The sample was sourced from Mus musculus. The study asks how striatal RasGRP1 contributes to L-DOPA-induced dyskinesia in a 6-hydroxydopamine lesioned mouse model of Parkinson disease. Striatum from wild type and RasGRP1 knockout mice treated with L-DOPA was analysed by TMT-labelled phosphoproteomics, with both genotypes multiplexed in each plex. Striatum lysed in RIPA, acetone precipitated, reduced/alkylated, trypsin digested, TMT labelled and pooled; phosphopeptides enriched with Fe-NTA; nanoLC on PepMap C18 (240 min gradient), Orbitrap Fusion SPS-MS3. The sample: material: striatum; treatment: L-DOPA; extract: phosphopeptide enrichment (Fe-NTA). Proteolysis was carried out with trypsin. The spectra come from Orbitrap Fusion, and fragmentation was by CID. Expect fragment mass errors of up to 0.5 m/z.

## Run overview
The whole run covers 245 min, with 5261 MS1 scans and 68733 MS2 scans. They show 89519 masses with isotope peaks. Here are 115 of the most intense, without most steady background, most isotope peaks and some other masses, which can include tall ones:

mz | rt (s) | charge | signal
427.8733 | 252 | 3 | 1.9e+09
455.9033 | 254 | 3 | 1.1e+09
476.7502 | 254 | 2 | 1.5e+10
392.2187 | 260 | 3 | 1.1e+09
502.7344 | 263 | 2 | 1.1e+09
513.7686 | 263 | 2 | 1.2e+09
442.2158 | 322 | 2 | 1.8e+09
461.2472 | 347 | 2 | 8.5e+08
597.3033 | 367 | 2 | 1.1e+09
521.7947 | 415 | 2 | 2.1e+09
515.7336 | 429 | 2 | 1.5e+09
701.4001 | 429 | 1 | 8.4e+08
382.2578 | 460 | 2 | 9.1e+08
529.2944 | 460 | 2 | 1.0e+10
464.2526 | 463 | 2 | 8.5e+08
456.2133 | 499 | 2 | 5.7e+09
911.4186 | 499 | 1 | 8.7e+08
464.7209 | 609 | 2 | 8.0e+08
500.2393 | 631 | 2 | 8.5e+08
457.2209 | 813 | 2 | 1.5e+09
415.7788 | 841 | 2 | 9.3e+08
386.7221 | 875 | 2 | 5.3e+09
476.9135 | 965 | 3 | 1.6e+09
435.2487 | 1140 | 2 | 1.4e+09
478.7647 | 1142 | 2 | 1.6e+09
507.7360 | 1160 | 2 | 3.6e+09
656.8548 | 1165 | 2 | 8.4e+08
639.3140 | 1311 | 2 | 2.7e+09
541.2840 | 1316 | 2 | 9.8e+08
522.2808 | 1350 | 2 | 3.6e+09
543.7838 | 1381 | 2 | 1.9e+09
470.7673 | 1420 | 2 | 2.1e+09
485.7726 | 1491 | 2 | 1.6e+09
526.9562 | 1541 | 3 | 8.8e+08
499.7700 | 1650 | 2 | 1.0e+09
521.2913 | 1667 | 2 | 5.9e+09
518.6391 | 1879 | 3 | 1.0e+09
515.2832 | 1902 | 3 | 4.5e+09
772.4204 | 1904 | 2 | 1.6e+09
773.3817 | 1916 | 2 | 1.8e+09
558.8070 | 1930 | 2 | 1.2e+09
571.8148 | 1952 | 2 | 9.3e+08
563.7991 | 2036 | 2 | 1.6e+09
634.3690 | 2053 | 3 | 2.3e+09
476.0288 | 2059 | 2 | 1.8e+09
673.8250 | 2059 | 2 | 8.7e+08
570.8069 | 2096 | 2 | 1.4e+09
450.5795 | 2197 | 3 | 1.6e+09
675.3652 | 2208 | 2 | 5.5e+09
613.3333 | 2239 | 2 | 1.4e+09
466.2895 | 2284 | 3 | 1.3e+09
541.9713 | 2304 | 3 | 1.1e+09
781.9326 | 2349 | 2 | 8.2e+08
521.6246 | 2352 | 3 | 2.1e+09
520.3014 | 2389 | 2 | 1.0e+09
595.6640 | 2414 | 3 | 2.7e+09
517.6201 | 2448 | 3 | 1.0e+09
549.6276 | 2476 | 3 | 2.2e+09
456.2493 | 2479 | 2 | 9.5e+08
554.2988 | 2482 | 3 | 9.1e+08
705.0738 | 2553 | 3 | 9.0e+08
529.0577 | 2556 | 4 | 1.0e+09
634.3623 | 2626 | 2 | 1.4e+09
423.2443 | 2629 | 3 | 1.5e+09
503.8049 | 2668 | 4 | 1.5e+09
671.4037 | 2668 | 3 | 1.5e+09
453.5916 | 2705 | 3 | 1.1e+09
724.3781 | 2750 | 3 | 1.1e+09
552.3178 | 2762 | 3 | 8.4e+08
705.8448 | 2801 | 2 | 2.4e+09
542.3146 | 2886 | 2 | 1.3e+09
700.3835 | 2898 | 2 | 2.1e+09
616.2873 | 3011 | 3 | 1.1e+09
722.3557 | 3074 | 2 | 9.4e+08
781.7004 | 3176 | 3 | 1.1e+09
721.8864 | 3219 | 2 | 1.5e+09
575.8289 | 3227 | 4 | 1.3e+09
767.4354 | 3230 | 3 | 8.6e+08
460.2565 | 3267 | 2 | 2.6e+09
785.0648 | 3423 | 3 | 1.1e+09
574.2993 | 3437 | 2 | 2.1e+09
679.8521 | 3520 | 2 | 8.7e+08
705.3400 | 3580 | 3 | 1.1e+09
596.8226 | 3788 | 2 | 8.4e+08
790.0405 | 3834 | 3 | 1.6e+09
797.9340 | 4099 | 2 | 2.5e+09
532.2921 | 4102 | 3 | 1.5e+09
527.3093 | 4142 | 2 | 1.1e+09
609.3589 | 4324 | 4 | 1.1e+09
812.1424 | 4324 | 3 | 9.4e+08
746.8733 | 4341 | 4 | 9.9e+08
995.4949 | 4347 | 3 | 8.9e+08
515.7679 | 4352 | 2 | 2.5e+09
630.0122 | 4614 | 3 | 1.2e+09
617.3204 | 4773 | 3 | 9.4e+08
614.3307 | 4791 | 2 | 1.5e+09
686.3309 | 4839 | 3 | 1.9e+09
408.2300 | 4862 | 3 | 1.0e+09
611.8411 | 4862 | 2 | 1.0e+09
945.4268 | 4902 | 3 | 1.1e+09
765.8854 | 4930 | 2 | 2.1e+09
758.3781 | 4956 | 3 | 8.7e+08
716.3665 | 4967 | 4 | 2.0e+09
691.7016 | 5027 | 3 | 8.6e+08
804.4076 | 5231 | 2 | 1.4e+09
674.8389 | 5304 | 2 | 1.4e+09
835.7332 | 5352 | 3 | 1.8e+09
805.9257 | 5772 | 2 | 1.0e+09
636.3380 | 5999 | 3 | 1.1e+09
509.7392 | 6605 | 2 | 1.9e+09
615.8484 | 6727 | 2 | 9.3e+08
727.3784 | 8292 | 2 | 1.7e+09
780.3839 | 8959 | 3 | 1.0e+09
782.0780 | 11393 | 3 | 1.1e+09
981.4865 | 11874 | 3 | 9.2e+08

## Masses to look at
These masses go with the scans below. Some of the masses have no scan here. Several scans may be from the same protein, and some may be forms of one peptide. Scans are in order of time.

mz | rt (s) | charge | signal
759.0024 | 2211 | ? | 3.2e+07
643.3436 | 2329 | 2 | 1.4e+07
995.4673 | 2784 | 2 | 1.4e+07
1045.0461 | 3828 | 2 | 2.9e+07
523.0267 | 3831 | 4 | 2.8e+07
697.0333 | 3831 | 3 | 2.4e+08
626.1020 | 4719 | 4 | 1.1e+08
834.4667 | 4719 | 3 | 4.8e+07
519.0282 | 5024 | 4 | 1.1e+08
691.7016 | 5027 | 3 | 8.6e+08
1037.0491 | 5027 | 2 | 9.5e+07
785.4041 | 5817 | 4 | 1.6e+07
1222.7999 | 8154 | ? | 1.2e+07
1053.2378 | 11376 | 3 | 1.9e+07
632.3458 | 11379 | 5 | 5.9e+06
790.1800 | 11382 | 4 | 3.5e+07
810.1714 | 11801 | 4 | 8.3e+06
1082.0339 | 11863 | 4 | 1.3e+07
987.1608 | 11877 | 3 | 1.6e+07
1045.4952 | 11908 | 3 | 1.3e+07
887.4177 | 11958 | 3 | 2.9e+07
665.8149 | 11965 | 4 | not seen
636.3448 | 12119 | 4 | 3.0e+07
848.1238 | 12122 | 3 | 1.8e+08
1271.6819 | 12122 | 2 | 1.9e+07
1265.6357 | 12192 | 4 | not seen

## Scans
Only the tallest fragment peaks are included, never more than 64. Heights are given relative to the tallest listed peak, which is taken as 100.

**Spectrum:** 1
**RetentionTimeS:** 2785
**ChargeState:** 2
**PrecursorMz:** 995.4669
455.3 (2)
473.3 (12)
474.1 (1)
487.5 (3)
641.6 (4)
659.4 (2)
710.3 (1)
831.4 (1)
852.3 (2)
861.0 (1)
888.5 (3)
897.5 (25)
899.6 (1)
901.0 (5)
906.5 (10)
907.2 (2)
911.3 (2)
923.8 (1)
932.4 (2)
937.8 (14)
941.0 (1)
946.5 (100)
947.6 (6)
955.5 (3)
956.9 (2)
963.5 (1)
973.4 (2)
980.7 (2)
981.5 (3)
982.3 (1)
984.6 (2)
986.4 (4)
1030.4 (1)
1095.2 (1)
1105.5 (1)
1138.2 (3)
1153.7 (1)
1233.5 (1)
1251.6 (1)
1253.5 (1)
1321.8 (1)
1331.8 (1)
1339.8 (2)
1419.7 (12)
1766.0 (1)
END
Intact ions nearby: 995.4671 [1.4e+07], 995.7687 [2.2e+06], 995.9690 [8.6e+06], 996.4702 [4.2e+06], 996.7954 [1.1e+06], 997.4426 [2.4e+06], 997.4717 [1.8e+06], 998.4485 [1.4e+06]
Fragment annotation:
y2: 473.3
b2: 487.5
b4-H2O: 641.6
y5: 911.3
precursor-H3PO4++: 946.5
b7-H3PO4: 981.5
precursor-H2O++: 986.4
b10-H3PO4: 1419.7
Match: (tmt)-QEATPRS(ph)PC(cam)T(ph)PK(tmt) 75%; else (tmt)-QEAT(ph)PRSPC(cam)T(ph)PK(tmt) 10%
Protein: Microtubule-associated protein 1A (Map1a, Q9QYR6)

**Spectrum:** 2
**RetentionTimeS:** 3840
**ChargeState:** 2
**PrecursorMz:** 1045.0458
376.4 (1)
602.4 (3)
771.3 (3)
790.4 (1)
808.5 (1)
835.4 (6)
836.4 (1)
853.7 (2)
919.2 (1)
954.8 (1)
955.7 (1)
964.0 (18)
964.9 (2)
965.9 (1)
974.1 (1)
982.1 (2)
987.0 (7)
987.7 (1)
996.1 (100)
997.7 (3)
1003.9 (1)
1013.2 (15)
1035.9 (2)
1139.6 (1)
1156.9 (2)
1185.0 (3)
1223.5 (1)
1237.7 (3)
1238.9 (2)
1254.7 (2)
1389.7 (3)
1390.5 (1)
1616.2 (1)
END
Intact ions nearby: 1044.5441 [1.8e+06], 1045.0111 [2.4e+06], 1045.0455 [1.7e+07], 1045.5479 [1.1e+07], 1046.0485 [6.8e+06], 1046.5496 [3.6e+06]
Fragment annotation:
y3: 602.4
b5: 835.4
b5 iso1: 836.4
precursor-H3PO4++: 996.1
y6-H3PO4: 1156.9
y6-NH3: 1237.7
y6-NH3 iso1: 1238.9
b8-H3PO4: 1389.7
b8-H3PO4 iso1: 1390.5
Match: (tmt)-EM(ox)TLDQK(tmt)S(ph)PEK(tmt) 90%
Protein: Microtubule-associated protein 1A (Map1a, Q9QYR6)

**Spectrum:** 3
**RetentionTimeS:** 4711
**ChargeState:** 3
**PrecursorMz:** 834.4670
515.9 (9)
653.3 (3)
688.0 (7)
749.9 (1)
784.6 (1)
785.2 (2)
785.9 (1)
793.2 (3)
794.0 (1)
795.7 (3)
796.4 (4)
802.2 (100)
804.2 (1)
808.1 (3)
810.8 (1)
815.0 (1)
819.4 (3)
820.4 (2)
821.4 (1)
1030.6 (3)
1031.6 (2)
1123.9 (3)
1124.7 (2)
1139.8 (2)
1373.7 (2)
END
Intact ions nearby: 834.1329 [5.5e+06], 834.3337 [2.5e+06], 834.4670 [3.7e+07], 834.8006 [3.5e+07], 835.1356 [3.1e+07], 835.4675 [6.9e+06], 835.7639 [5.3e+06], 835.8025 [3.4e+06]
Fragment annotation:
y5++: 515.9
b9++: 785.2
y8-H3PO4++: 793.2
precursor-H3PO4+++: 802.2
b5: 819.4
b5 iso1: 820.4
y5: 1030.6
y5 iso1: 1031.6
b8-H3PO4: 1373.7
Match: (tmt)-EMTLDQK(tmt)S(ph)PEK(tmt)AK(tmt) 85%
Protein: Microtubule-associated protein 1A (Map1a, Q9QYR6)

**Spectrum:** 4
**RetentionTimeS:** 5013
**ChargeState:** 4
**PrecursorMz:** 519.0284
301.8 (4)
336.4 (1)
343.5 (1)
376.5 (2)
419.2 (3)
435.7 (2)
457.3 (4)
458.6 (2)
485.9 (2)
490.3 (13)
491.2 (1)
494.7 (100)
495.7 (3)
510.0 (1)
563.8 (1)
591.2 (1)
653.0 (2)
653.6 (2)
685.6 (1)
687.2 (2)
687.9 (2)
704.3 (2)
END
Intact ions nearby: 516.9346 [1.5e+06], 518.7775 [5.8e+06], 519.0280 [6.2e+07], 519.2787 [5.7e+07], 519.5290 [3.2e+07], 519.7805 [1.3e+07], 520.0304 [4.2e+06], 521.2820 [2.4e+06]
Fragment annotation:
y3++: 301.8
y6+++: 419.2
y7+++: 457.3
b2: 490.3
b2 iso1: 491.2
precursor-H3PO4++++: 494.7
Match: (tmt)-EMTLDQK(tmt)S(ph)PEK(tmt) 99%
Protein: Microtubule-associated protein 1A (Map1a, Q9QYR6)

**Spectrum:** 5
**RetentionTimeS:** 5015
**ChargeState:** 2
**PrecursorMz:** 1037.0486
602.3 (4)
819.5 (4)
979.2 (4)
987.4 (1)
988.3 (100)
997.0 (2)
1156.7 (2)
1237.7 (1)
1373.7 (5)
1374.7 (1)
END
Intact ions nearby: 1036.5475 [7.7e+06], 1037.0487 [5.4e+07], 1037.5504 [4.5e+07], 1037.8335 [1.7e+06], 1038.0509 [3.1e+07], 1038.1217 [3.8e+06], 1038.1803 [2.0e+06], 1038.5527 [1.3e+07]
Fragment annotation:
y3: 602.3
b5: 819.5
precursor-H3PO4++: 988.3
y6-H3PO4: 1156.7
y6-NH3: 1237.7
b8-H3PO4: 1373.7
b8-H3PO4 iso1: 1374.7
Match: (tmt)-EMTLDQK(tmt)S(ph)PEK(tmt) 60%
Protein: Microtubule-associated protein 1A (Map1a, Q9QYR6), if the peptide is right

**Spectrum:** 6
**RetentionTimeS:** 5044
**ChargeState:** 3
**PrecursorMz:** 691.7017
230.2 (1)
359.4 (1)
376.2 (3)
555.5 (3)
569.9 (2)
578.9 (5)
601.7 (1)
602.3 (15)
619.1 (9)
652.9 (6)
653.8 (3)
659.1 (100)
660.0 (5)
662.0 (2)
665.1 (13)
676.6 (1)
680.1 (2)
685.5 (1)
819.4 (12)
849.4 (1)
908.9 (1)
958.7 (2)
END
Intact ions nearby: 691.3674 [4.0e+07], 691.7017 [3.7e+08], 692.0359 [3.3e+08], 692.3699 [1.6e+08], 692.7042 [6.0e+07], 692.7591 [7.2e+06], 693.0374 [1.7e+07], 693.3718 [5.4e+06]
Fragment annotation:
y1: 376.2
y6-H3PO4++: 578.9
y3: 602.3
y6-H2O++: 619.1
b7++: 652.9
precursor-H3PO4+++: 659.1
b5: 819.4
Match: (tmt)-EMTLDQK(tmt)S(ph)PEK(tmt) 99%
Protein: Microtubule-associated protein 1A (Map1a, Q9QYR6)

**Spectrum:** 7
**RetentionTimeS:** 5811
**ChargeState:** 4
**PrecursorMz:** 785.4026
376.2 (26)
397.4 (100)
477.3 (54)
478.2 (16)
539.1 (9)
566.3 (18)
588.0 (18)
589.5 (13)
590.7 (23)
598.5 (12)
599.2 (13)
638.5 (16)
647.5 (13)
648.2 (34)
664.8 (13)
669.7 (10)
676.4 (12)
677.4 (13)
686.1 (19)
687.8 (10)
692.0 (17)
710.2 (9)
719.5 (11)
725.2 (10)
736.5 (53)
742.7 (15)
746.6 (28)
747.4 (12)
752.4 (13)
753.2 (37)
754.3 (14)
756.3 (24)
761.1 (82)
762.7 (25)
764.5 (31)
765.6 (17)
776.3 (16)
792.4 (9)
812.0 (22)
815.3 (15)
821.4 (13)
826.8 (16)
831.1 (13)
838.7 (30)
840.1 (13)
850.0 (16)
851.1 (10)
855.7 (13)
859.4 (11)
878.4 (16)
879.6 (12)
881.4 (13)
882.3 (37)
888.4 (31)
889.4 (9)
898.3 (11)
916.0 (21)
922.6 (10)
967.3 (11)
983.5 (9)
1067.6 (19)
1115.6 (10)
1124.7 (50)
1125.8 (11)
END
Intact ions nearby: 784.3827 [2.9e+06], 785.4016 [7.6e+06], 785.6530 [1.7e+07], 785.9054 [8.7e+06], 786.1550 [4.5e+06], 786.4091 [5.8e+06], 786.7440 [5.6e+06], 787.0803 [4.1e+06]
Fragment annotation:
y1: 376.2
b3-H3PO4++: 397.4
y2: 477.3
y2 iso1: 478.2
b6-H3PO4++: 539.1
b6++: 588.0
y4: 677.4
precursor-H3PO4++++: 761.1
y5: 764.5
y5 iso1: 765.6
b21+++ or b13-H2O++: 888.4
y8: 1067.6
y20++: 1124.7
Match: (tmt)-K(tmt)HS(ph)PGEITGPGGHFMTSDSSLTK(tmt) 95%
Protein: Microtubule-associated protein 1A (Map1a, Q9QYR6)

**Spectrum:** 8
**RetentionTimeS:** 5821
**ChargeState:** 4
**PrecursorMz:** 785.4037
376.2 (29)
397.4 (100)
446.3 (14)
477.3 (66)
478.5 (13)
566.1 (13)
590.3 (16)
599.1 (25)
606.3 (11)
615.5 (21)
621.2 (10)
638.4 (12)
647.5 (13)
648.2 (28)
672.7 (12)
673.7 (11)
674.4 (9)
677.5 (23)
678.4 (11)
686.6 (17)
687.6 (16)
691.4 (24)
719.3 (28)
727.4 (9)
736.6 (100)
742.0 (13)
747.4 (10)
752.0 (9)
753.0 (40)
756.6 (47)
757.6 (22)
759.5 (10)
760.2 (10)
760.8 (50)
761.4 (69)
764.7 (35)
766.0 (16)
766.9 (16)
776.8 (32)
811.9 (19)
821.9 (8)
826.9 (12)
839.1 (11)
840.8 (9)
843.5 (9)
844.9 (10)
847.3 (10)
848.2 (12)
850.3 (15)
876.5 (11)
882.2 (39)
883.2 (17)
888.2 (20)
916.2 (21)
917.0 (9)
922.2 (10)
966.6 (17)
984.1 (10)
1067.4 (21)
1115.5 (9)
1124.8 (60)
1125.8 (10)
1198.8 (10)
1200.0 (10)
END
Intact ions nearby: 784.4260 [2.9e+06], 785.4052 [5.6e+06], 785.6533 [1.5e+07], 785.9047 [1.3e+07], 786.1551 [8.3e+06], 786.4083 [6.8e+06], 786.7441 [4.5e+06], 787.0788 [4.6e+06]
Same precursor as scan 7 and at about the same time. Shared peaks include that scan's y1, y2, y4, y5, y8 and y20++.
Fragment annotation:
y1: 376.2
b3-H3PO4++: 397.4
b3++ or b4-H3PO4++: 446.3
y2: 477.3
y2 iso1: 478.5
y3: 590.3
b9-H3PO4++: 674.4
y4: 677.5
y4 iso1: 678.4
y11++: 742.0
y5-NH3: 747.4
precursor-H3PO4++++: 760.8
y5: 764.7
y14++: 847.3
b14-H3PO4++ or b22+++: 922.2
y7: 966.6
y8: 1067.4
y20++: 1124.8
y9: 1198.8
Match: (tmt)-K(tmt)HS(ph)PGEITGPGGHFMTSDSSLTK(tmt) 90%; else (tmt)-K(tmt)HSPGEIT(ph)GPGGHFMTSDSSLTK(tmt) 10%
Protein: Microtubule-associated protein 1A (Map1a, Q9QYR6)

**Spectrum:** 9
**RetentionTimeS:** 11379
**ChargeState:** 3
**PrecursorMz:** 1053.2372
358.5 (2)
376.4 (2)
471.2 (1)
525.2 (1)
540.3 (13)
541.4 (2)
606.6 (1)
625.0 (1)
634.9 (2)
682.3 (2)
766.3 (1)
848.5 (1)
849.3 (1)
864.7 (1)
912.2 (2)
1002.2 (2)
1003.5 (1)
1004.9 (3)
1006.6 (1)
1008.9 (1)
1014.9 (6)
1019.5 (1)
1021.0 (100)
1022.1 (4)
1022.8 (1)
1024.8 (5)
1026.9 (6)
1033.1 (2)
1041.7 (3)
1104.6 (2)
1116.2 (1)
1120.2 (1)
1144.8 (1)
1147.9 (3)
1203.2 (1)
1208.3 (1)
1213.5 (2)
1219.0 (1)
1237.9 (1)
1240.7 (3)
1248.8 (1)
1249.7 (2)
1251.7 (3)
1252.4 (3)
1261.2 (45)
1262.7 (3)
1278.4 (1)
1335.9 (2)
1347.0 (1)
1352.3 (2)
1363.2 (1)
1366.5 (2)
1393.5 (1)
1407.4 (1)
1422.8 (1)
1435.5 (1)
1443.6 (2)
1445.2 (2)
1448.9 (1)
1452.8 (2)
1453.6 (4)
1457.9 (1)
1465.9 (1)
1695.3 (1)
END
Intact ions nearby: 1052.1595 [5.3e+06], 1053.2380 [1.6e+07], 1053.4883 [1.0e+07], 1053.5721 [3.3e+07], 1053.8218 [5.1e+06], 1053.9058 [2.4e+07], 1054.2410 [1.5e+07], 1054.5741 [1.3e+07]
Fragment annotation:
b3-H3PO4: 540.3
b3-H3PO4 iso1: 541.4
precursor-H3PO4+++: 1021.0
y17++: 1147.9
y19-H2O++: 1251.7
y19++: 1261.2
b19++: 1262.7
Match: (tmt)-QLS(ph)PESLGTLQFGELSLGK(tmt)EEK(tmt) 80%; else (tmt)-QLSPES(ph)LGTLQFGELSLGK(tmt)EEK(tmt) 10%; else (tmt)-QLSPESLGT(ph)LQFGELSLGK(tmt)EEK(tmt) 10%
Protein: Microtubule-associated protein 1A (Map1a, Q9QYR6)

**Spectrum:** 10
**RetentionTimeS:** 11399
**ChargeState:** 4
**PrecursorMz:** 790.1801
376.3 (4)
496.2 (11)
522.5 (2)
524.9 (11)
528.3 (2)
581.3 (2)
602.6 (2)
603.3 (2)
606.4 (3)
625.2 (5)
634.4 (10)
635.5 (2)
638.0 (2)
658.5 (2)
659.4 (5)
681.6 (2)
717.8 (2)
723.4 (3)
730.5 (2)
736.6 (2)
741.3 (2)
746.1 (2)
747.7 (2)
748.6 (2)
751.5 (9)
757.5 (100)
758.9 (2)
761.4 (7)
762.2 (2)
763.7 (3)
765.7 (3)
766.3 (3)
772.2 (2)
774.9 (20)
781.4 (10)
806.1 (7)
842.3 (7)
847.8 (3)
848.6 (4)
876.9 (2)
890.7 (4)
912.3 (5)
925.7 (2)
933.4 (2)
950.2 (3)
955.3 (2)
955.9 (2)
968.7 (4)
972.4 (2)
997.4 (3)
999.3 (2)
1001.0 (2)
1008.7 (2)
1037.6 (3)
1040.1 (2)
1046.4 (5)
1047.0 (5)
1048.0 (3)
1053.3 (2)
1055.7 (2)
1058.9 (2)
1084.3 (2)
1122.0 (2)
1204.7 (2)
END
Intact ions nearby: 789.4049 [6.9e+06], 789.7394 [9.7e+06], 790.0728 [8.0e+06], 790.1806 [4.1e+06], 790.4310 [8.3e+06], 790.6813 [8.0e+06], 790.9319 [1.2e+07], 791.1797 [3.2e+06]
Fragment annotation:
y1: 376.3
y4++: 496.2
y5++: 524.9
y3: 634.4
y3 iso1: 635.5
y10++: 774.9
b12++: 806.1
b6-H2O: 933.4
b16-H3PO4++: 950.2
y13++: 968.7
b18++: 1084.3
Match: (tmt)-QLS(ph)PESLGTLQFGELSLGK(tmt)EEK(tmt) 90%; else (tmt)-QLSPES(ph)LGTLQFGELSLGK(tmt)EEK(tmt) 5%
Protein: Microtubule-associated protein 1A (Map1a, Q9QYR6)

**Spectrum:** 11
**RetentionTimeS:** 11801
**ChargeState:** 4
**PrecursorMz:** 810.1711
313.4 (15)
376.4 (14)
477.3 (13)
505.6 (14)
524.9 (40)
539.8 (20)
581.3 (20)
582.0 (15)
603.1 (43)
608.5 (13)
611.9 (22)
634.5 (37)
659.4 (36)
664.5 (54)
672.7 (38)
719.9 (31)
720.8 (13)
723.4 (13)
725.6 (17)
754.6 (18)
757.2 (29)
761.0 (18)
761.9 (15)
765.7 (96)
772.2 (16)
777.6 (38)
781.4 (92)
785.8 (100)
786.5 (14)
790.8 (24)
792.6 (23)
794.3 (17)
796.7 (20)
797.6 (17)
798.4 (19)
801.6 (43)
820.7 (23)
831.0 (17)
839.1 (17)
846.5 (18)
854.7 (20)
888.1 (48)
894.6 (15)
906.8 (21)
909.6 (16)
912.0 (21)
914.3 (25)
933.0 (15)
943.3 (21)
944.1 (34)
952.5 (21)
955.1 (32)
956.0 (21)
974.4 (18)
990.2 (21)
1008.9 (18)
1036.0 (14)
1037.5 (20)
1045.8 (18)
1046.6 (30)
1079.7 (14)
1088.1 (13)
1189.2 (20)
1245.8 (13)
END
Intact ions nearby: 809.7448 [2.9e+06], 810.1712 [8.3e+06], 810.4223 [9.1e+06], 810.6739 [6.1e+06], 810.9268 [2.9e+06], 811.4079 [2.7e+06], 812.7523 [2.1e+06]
Relative to scan 10, this peptide measures about 79.96 Da heavier. Shared peaks include that scan's y1, y3 and y5++.
Fragment annotation:
y1: 376.4
y5++: 524.9
y12+++: 608.5
y3: 634.5
b11-H3PO4++: 723.4
b11++: 772.2
precursor-H3PO4++++: 785.8
y12++: 912.0
b16-H3PO4++: 990.2
b17-H3PO4++ or b7-H3PO4: 1046.6
Match: (tmt)-QLS(ph)PES(ph)LGTLQFGELSLGK(tmt)EEK(tmt) 70%; else (tmt)-QLS(ph)PESLGT(ph)LQFGELSLGK(tmt)EEK(tmt) 10%; else (tmt)-QLS(ph)PESLGTLQFGELS(ph)LGK(tmt)EEK(tmt) 5%
Protein: Microtubule-associated protein 1A (Map1a, Q9QYR6)

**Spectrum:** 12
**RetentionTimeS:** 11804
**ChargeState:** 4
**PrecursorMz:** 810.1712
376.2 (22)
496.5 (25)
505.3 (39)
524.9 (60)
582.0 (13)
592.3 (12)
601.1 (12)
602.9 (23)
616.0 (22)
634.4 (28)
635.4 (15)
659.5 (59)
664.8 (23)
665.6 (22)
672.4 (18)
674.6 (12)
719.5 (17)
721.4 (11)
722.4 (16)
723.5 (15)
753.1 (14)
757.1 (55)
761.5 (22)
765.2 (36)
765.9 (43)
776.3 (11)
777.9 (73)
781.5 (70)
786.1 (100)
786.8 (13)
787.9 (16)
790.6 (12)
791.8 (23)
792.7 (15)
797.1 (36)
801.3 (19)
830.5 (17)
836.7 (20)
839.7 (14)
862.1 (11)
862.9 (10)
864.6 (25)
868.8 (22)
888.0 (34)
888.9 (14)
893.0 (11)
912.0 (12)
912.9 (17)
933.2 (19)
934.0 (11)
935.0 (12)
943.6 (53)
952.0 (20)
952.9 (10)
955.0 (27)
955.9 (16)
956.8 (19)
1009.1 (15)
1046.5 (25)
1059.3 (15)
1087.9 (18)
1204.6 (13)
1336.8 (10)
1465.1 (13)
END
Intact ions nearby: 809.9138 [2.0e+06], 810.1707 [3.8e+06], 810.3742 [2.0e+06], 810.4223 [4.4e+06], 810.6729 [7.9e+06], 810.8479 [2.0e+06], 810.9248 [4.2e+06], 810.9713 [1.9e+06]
Compared with scan 10, this peptide measures about 79.96 Da heavier. Shared peaks include scan 10's y1, y3, y4++ and y5++.
Fragment annotation:
y1: 376.2
y4++: 496.5
y2: 505.3
y5++: 524.9
y3: 634.4
y3 iso1: 635.4
precursor-H3PO4++++: 786.1
b12-H3PO4++: 797.1
y12++: 912.0
b7-H3PO4 or b17-H3PO4++: 1046.5
b9-H3PO4: 1204.6
Match: (tmt)-QLS(ph)PES(ph)LGTLQFGELSLGK(tmt)EEK(tmt) 50%; else (tmt)-QLS(ph)PESLGTLQFGELS(ph)LGK(tmt)EEK(tmt) 35%
Protein: Microtubule-associated protein 1A (Map1a, Q9QYR6)

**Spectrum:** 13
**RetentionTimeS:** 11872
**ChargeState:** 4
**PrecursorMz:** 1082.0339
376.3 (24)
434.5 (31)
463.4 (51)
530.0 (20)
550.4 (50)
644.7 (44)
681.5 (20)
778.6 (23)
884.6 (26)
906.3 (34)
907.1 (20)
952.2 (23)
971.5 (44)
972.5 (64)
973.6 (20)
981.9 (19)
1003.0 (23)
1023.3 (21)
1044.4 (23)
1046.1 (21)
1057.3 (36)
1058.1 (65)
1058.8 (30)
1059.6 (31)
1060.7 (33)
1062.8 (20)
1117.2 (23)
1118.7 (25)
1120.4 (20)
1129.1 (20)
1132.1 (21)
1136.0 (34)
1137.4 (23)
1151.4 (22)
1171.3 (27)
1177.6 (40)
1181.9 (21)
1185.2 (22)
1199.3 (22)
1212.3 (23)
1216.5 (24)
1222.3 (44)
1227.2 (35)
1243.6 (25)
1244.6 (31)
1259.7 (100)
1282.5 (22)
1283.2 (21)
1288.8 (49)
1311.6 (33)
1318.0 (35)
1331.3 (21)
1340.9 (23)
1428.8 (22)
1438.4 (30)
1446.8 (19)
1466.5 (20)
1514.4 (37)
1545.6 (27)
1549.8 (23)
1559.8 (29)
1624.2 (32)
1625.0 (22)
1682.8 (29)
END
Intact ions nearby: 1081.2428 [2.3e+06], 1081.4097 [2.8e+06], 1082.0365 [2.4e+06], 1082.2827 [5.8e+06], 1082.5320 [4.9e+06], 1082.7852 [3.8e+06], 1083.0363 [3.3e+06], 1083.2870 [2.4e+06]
Fragment annotation:
y1: 376.3
y2: 463.4
b7++: 530.0
y3: 550.4
b3: 644.7
y5: 778.6
b6: 971.5
b16-H2O++: 1023.3
precursor-H3PO4++++: 1057.3
b7: 1058.8
y26+++: 1118.7
b22-H3PO4++: 1331.3
b23-H2O++: 1549.8
Match: (tmt)-DLWPMVSPEDTQSLSFSEES(ph)PSK(tmt)ETSLDISSK(tmt) at M+1 25%; else (tmt)-DLWPMVSPEDTQSLSFSEESPSK(tmt)ETS(ph)LDISSK(tmt) at M+1 10%; else (tmt)-DLWPMVSPEDTQSLSFS(ph)EESPSK(tmt)ETSLDISSK(tmt) at M+1 10%; else (tmt)-DLWPMVSPEDTQSLS(ph)FSEESPSK(tmt)ETSLDISSK(tmt) at M+1 10%
Protein: Microtubule-associated protein 1A (Map1a, Q9QYR6), if the peptide is right

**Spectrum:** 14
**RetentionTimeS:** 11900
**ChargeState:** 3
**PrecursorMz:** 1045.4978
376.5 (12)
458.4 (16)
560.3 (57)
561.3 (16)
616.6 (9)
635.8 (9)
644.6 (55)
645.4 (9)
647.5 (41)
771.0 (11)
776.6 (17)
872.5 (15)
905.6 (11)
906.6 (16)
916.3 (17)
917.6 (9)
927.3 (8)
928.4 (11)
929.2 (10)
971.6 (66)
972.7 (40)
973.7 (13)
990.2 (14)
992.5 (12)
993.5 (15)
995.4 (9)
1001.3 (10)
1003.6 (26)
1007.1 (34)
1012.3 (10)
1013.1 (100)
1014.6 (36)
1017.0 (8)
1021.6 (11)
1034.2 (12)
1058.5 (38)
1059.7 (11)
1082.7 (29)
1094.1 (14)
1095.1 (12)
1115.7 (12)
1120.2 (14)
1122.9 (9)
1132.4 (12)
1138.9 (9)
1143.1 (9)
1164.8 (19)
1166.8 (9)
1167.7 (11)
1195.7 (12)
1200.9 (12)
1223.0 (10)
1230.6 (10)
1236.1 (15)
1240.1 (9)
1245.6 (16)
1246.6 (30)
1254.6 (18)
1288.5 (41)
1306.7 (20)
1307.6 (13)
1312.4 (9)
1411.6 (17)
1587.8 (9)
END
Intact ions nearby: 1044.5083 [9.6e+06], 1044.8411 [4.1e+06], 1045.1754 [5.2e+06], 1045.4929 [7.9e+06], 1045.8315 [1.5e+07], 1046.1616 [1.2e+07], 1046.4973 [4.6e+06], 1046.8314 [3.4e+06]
Fragment annotation:
y1: 376.5
b2: 458.4
y3: 560.3
y3 iso1: 561.3
a3: 616.6
b3: 644.6
b3 iso1: 645.4
y4: 647.5
y5: 776.6
b5: 872.5
y6: 905.6
b6: 971.6
b6 iso1: 972.7
y7: 992.5
precursor-H3PO4+++: 1013.1
b7: 1058.5
b7 iso1: 1059.7
y17++: 1082.7
b17++: 1115.7
y18++: 1132.4
b19-H3PO4++: 1195.7
b20++: 1288.5
y9: 1306.7
y9 iso1: 1307.6
Match: (tmt)-DLWPMVSPEDTQSLS(ph)FSEESPSK(tmt) 55%; else (tmt)-DLWPMVSPEDTQS(ph)LSFSEESPSK(tmt) 15%; else (tmt)-DLWPMVSPEDTQSLSFS(ph)EESPSK(tmt) 15%; else (tmt)-DLWPMVSPEDT(ph)QSLSFSEESPSK(tmt) 5%
Protein: Microtubule-associated protein 1A (Map1a, Q9QYR6)

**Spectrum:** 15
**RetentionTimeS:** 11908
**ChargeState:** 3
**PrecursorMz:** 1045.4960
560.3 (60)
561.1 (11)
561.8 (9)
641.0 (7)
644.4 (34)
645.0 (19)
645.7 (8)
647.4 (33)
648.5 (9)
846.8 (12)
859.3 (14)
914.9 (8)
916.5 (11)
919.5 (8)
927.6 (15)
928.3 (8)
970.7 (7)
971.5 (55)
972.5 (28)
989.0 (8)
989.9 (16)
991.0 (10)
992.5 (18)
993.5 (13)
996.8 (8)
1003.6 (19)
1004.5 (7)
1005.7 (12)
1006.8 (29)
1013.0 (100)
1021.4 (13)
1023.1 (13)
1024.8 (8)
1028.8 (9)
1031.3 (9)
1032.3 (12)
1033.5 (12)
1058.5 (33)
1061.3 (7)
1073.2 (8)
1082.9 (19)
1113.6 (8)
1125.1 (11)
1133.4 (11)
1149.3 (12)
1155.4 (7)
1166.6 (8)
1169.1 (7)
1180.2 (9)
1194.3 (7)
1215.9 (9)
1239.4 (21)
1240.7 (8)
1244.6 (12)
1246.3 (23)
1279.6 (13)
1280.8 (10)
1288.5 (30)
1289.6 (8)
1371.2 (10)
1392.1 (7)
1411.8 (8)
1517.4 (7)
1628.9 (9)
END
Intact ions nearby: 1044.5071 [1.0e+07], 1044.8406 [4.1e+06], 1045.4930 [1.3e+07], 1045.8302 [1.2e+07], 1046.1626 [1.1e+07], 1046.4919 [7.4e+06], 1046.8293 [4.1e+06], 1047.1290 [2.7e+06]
Fragment annotation:
y3: 560.3
y3 iso1: 561.1
b3: 644.4
y4: 647.4
y4 iso1: 648.5
b14++: 914.9
b6: 971.5
b6 iso1: 972.5
y7: 992.5
y7 iso1: 993.5
precursor-H3PO4+++: 1013.0
b16-H3PO4++: 1023.1
y17-H3PO4++: 1033.5
b7: 1058.5
y17++ or y18-H3PO4++: 1082.9
b18++: 1180.2
b20-H3PO4++: 1239.4
b19++: 1244.6
y20++: 1246.3
b20++: 1288.5
b22-H2O++: 1371.2
b12: 1628.9
Match: (tmt)-DLWPMVSPEDTQSLS(ph)FSEESPSK(tmt) 60%; else (tmt)-DLWPMVSPEDTQSLSFS(ph)EESPSK(tmt) 15%; else (tmt)-DLWPMVSPEDTQS(ph)LSFSEESPSK(tmt) 10%
Protein: Microtubule-associated protein 1A (Map1a, Q9QYR6)

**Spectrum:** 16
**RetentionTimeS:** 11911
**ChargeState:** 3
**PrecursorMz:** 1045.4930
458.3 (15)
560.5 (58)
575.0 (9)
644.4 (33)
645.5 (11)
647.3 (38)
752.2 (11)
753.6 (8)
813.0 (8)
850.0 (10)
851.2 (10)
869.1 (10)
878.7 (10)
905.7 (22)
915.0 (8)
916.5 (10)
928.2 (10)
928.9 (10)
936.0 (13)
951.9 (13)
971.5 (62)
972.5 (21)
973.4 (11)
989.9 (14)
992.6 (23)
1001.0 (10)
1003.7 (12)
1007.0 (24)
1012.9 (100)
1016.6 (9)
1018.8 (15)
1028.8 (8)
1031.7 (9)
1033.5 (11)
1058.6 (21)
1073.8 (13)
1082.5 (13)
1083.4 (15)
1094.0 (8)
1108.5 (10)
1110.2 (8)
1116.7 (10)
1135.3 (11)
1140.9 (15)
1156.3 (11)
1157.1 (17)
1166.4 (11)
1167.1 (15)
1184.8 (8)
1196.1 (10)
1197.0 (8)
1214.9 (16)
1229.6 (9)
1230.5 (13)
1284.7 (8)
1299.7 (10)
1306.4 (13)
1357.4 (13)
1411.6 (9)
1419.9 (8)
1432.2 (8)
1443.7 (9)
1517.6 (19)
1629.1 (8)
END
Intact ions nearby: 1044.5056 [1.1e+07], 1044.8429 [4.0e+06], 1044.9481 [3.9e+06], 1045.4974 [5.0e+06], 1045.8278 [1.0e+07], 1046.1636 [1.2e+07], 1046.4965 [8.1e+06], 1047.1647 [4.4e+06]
Fragment annotation:
b2: 458.3
y3: 560.5
b3: 644.4
b3 iso1: 645.5
y4: 647.3
y11++: 753.6
b14++: 915.0
b6: 971.5
b6 iso1: 972.5
y7: 992.6
precursor-H3PO4+++: 1012.9
y17-H3PO4++: 1033.5
b7: 1058.6
y17++: 1082.5
b9: 1284.7
Match: (tmt)-DLWPMVSPEDTQSLS(ph)FSEESPSK(tmt) 65%; else (tmt)-DLWPMVSPEDTQSLSFS(ph)EESPSK(tmt) 25%; else (tmt)-DLWPMVSPEDTQS(ph)LSFSEESPSK(tmt) 5%
Protein: Microtubule-associated protein 1A (Map1a, Q9QYR6)

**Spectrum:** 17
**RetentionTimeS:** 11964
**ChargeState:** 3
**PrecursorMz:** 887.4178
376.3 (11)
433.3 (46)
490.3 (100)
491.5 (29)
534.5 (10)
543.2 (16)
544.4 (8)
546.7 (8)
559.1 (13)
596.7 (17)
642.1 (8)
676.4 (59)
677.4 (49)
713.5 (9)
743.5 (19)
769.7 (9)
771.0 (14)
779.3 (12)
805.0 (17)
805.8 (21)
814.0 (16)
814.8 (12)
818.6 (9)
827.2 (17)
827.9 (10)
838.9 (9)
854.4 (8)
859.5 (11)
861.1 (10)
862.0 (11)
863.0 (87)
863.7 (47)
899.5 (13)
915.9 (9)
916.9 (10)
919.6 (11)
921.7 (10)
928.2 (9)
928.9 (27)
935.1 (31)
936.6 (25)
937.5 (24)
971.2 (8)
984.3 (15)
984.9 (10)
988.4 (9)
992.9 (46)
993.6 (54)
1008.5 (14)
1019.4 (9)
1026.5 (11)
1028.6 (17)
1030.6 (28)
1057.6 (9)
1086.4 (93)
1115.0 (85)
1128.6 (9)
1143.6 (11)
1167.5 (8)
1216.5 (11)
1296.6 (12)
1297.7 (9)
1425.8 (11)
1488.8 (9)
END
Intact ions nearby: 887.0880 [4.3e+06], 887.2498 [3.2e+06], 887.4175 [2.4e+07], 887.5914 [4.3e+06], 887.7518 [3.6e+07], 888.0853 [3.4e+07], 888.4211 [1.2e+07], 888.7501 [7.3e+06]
Fragment annotation:
y1: 376.3
y2: 433.3
y3: 490.3
y3 iso1: 491.5
b3: 543.2
y4: 676.4
b11++: 713.5
b5: 743.5
b12++: 771.0
b14-H3PO4++: 814.0
b14++: 863.0
b7-H3PO4: 899.5
y14++: 915.9
b15-H2O++ or y6-NH3: 919.6
y6: 936.6
b16++: 992.9
b17++: 1086.4
b10: 1296.6
b10 iso1: 1297.7
b11: 1425.8
Match: (tmt)-SPESLSS(ph)PAMEDLAMEWGGK(tmt) 80%; else (tmt)-SPESLS(ph)SPAMEDLAMEWGGK(tmt) 15%
Protein: Microtubule-associated protein 1A (Map1a, Q9QYR6)

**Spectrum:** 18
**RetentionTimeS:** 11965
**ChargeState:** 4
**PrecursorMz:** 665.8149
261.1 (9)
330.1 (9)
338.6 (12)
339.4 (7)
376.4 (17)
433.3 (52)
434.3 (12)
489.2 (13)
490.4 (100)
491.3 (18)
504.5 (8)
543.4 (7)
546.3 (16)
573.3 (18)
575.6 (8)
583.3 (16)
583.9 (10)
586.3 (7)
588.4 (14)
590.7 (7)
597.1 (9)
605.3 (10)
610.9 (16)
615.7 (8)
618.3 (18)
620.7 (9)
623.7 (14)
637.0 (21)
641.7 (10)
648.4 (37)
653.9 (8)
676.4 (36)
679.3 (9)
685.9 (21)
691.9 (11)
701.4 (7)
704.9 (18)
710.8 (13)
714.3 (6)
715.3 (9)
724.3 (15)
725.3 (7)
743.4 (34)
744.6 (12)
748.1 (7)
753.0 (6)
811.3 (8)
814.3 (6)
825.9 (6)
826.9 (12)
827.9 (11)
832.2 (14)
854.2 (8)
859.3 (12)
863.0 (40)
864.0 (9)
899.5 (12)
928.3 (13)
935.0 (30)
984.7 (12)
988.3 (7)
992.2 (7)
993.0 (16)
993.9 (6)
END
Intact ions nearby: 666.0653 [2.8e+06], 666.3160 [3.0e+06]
Fragment annotation:
y1: 376.4
y2: 433.3
y2 iso1: 434.3
y3: 490.4
y3 iso1: 491.3
b3: 543.4
y9++: 618.3
precursor-H3PO4++++: 641.7
b10++: 648.4
y4: 676.4
b5: 743.4
b14-H3PO4++: 814.3
b14++: 863.0
b7-H3PO4: 899.5
b15++: 928.3
b16++: 993.0
Match: (tmt)-SPESLSS(ph)PAMEDLAMEWGGK(tmt) 80%; else (tmt)-SPESLS(ph)SPAMEDLAMEWGGK(tmt) 15%
Protein: Microtubule-associated protein 1A (Map1a, Q9QYR6)

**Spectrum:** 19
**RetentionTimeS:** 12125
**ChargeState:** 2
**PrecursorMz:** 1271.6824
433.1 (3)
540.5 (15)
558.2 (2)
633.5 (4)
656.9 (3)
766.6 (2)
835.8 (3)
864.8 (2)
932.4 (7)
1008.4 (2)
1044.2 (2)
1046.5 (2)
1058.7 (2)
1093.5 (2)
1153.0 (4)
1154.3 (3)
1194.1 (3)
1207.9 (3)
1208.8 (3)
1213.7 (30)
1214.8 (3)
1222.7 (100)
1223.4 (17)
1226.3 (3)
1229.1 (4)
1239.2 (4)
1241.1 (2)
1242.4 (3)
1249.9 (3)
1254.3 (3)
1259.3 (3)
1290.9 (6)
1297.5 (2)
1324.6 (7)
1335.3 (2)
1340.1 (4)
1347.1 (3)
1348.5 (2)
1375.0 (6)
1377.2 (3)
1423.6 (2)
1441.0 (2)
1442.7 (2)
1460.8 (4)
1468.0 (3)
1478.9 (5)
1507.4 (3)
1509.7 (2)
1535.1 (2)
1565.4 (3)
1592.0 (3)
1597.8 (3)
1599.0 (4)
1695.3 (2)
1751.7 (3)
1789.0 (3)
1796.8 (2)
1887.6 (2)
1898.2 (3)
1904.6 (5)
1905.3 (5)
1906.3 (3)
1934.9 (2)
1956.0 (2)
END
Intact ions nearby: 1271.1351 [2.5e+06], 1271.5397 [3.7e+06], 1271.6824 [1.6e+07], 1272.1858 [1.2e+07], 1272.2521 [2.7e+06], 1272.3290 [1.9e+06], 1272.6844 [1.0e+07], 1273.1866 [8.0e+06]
Fragment annotation:
b3-H3PO4: 540.5
y4: 633.5
b5-H3PO4: 766.6
y7: 932.4
y18-H3PO4++: 1044.2
b7-H2O: 1046.5
y9: 1207.9
y12-H2O: 1460.8
y12: 1478.9
y13: 1592.0
b14: 1796.8
y16: 1905.3
y16 iso1: 1906.3
Match: (tmt)-QLS(ph)PESLGTLQFGELSLGK(tmt) 90%; else (tmt)-QLSPES(ph)LGTLQFGELSLGK(tmt) 10%
Protein: Microtubule-associated protein 1A (Map1a, Q9QYR6)

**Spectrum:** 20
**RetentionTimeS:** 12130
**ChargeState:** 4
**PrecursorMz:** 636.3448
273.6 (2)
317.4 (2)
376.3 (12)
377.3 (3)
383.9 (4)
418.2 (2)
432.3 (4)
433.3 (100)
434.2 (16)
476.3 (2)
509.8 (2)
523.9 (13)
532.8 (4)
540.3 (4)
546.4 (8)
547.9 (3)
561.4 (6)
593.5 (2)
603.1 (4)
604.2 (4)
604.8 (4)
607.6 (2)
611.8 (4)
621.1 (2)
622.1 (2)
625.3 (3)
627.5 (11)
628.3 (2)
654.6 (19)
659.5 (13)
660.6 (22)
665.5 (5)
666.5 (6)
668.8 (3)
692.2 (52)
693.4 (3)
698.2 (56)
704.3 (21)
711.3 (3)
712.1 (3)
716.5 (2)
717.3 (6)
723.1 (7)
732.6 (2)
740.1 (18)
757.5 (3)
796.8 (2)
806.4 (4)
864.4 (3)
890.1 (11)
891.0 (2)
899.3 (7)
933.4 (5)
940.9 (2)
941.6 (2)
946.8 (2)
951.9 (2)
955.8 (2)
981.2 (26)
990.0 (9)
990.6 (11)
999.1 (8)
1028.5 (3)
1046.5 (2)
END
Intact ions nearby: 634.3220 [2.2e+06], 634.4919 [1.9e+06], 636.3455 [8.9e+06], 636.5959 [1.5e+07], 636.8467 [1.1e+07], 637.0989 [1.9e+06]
Fragment annotation:
y1: 376.3
y1 iso1: 377.3
y2: 433.3
y2 iso1: 434.2
y3: 546.4
b10-H2O++: 659.5
b4-H2O: 717.3
b11++: 732.6
y12++: 740.1
b5: 864.4
b14-H2O++: 890.1
b6-H2O: 933.4
b16-H2O++: 990.0
b16++: 999.1
Match: (tmt)-QLS(ph)PESLGTLQFGELSLGK(tmt) 98%
Protein: Microtubule-associated protein 1A (Map1a, Q9QYR6)

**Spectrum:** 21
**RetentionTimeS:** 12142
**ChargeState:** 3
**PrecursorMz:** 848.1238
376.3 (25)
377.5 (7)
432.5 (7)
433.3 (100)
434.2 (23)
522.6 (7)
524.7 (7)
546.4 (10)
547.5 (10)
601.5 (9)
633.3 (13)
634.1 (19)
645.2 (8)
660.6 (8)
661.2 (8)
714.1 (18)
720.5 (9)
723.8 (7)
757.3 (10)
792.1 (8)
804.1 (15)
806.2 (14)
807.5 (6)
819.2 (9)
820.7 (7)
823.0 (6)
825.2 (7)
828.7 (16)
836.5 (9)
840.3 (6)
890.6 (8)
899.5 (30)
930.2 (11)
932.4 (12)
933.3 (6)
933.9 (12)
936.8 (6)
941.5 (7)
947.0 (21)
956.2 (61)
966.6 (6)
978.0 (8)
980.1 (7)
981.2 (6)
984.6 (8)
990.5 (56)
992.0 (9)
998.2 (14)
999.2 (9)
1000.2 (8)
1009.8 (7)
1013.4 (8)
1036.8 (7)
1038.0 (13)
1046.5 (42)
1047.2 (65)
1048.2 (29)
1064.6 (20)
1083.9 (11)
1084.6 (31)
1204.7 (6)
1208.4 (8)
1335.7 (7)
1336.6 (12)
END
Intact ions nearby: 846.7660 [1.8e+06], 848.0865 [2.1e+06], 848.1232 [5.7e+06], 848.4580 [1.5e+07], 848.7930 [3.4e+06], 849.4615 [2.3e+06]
Same neutral mass as scan 20, in a different charge state and at about the same time. The peaks in common include that scan's y1, y2 and y3.
Fragment annotation:
y1: 376.3
y2: 433.3
y2 iso1: 434.2
y3: 546.4
y4: 633.3
y10++: 661.2
b12-H3PO4++: 757.3
b12++: 806.2
y14++: 840.3
y7: 932.4
y7 iso1: 933.3
b7-H3PO4: 966.6
y17++: 1036.8
b17-H2O++ or b7-H2O: 1046.5
b7: 1064.6
b18++ or y18-H2O++: 1083.9
b9-H2O: 1204.7
b10: 1335.7
Match: (tmt)-QLS(ph)PESLGTLQFGELSLGK(tmt) 90%
Protein: Microtubule-associated protein 1A (Map1a, Q9QYR6)

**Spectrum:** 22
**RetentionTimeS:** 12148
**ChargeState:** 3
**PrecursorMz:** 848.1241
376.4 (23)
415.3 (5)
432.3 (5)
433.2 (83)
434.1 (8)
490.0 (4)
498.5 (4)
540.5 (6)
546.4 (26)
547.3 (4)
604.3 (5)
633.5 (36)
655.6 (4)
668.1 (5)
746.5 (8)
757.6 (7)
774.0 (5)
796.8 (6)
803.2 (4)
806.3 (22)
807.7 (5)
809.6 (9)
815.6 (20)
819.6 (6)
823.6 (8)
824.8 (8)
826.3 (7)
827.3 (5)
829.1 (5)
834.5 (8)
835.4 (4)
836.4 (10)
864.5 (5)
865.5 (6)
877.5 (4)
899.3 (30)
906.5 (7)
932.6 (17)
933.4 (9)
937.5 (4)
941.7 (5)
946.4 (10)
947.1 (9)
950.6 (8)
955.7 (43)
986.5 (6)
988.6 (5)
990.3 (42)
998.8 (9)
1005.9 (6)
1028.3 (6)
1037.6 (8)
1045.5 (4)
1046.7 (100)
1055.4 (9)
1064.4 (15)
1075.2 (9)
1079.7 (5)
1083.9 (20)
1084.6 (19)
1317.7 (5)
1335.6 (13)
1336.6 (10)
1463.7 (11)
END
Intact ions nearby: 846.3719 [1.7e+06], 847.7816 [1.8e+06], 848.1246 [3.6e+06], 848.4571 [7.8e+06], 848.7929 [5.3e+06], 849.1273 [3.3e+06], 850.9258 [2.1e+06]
The same neutral mass as scan 20, in a different charge state and at about the same time. The peaks in common include scan 20's b5, b16++, y1, y2 and y3.
Fragment annotation:
y1: 376.4
y2-H2O: 415.3
y2: 433.2
y2 iso1: 434.1
y3: 546.4
y3 iso1: 547.3
y9++: 604.3
y4: 633.5
y5: 746.5
b12++: 806.3
precursor-H3PO4+++: 815.6
b13++: 834.5
a5: 836.4
b5: 864.5
b14++: 899.3
b15-H3PO4++: 906.5
y7: 932.6
b15-H2O++: 946.4
b15++: 955.7
b16-H2O++: 990.3
b16++: 998.8
b17-H2O++: 1046.7
b17++: 1055.4
b7: 1064.4
b18-H2O++: 1075.2
y8: 1079.7
b18++ or y18-H2O++: 1083.9
b10-H2O: 1317.7
b10: 1335.6
b10 iso1: 1336.6
b11: 1463.7
Match: (tmt)-QLS(ph)PESLGTLQFGELSLGK(tmt) 95%
Protein: Microtubule-associated protein 1A (Map1a, Q9QYR6)

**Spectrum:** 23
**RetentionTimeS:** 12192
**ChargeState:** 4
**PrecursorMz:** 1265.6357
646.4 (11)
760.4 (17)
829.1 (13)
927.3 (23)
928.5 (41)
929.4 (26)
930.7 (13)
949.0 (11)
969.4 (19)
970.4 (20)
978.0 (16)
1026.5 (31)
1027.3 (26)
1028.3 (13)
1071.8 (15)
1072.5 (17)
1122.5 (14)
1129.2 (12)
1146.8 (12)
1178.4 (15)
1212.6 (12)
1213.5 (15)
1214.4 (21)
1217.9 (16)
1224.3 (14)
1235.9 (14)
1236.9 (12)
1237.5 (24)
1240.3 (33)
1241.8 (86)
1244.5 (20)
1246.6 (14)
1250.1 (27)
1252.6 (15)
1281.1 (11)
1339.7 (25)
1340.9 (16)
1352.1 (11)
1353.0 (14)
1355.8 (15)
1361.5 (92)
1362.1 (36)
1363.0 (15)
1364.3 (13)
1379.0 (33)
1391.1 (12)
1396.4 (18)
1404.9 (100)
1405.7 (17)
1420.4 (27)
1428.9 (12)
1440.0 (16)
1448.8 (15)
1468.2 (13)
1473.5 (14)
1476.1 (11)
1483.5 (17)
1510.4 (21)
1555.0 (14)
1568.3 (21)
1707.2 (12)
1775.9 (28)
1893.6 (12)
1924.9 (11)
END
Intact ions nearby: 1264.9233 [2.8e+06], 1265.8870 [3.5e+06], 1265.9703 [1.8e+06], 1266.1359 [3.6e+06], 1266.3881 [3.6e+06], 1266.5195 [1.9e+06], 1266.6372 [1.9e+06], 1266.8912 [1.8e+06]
Fragment annotation:
y4-NH3: 646.4
y5: 760.4
y6: 927.3
y7-H3PO4: 928.5
y7-H3PO4 iso1: 929.4
b13++: 969.4
y7: 1026.5
b15++: 1071.8
y9: 1212.6
y21++: 1244.5
b31++: 1924.9
Match: (tmt)-TQEPAEPQK(tmt)DELLGFTDQSFSPEDAESLSVLSVVS(ph)PDTAK(tmt) 90%
Protein: Microtubule-associated protein 1A (Map1a, Q9QYR6)

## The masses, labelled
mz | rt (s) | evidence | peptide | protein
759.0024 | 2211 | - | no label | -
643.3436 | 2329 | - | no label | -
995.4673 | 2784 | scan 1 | (tmt)-QEATPRS(ph)PC(cam)T(ph)PK(tmt) (site uncertain) | Map1a
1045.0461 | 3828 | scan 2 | (tmt)-EM(ox)TLDQK(tmt)S(ph)PEK(tmt) | Map1a
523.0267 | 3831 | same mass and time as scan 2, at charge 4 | (tmt)-EM(ox)TLDQK(tmt)S(ph)PEK(tmt) | Map1a
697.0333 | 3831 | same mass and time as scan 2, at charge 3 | (tmt)-EM(ox)TLDQK(tmt)S(ph)PEK(tmt) | Map1a
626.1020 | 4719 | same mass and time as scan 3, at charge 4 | (tmt)-EMTLDQK(tmt)S(ph)PEK(tmt)AK(tmt) | Map1a
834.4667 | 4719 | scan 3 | (tmt)-EMTLDQK(tmt)S(ph)PEK(tmt)AK(tmt) | Map1a
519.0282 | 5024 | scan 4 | (tmt)-EMTLDQK(tmt)S(ph)PEK(tmt) | Map1a
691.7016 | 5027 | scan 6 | (tmt)-EMTLDQK(tmt)S(ph)PEK(tmt) | Map1a
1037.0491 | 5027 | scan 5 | (tmt)-EMTLDQK(tmt)S(ph)PEK(tmt) (uncertain) | Map1a, if the peptide is right
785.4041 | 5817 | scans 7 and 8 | (tmt)-K(tmt)HS(ph)PGEITGPGGHFMTSDSSLTK(tmt) | Map1a
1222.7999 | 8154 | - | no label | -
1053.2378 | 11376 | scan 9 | (tmt)-QLS(ph)PESLGTLQFGELSLGK(tmt)EEK(tmt) (site uncertain) | Map1a
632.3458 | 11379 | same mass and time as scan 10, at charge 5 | (tmt)-QLS(ph)PESLGTLQFGELSLGK(tmt)EEK(tmt) (site uncertain) | Map1a
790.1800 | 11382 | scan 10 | (tmt)-QLS(ph)PESLGTLQFGELSLGK(tmt)EEK(tmt) (site uncertain) | Map1a
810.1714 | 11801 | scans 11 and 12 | (tmt)-QLS(ph)PES(ph)LGTLQFGELSLGK(tmt)EEK(tmt) (site uncertain) | Map1a
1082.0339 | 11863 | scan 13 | (tmt)-DLWPMVSPEDTQSLSFSEES(ph)PSK(tmt)ETSLDISSK(tmt) at M+1 (only a guess) | Map1a, if the peptide is right
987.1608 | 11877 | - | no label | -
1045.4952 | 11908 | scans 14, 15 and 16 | (tmt)-DLWPMVSPEDTQSLS(ph)FSEESPSK(tmt) (site uncertain) | Map1a
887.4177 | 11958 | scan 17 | (tmt)-SPESLSS(ph)PAMEDLAMEWGGK(tmt) (site uncertain) | Map1a
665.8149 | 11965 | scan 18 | (tmt)-SPESLSS(ph)PAMEDLAMEWGGK(tmt) (site uncertain) | Map1a
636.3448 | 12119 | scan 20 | (tmt)-QLS(ph)PESLGTLQFGELSLGK(tmt) | Map1a
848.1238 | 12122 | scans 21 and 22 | (tmt)-QLS(ph)PESLGTLQFGELSLGK(tmt) | Map1a
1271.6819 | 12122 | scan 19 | (tmt)-QLS(ph)PESLGTLQFGELSLGK(tmt) (site uncertain) | Map1a
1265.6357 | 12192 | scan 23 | (tmt)-TQEPAEPQK(tmt)DELLGFTDQSFSPEDAESLSVLSVVS(ph)PDTAK(tmt) | Map1a

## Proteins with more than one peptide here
- Scans 1, 2, 3, 4, 6, 7, 8, 9, 10, 11, 12, 14, 15, 16, 17, 18, 19, 20, 21, 22 and 23: 9 peptides of Microtubule-associated protein 1A (Map1a, Q9QYR6). These scans cover residues 1113-1164, 1171-1193, 1203-1224, 1287-1329 and 1573-1585 of its 2776 residues. Scans 5 and 13 may belong here too.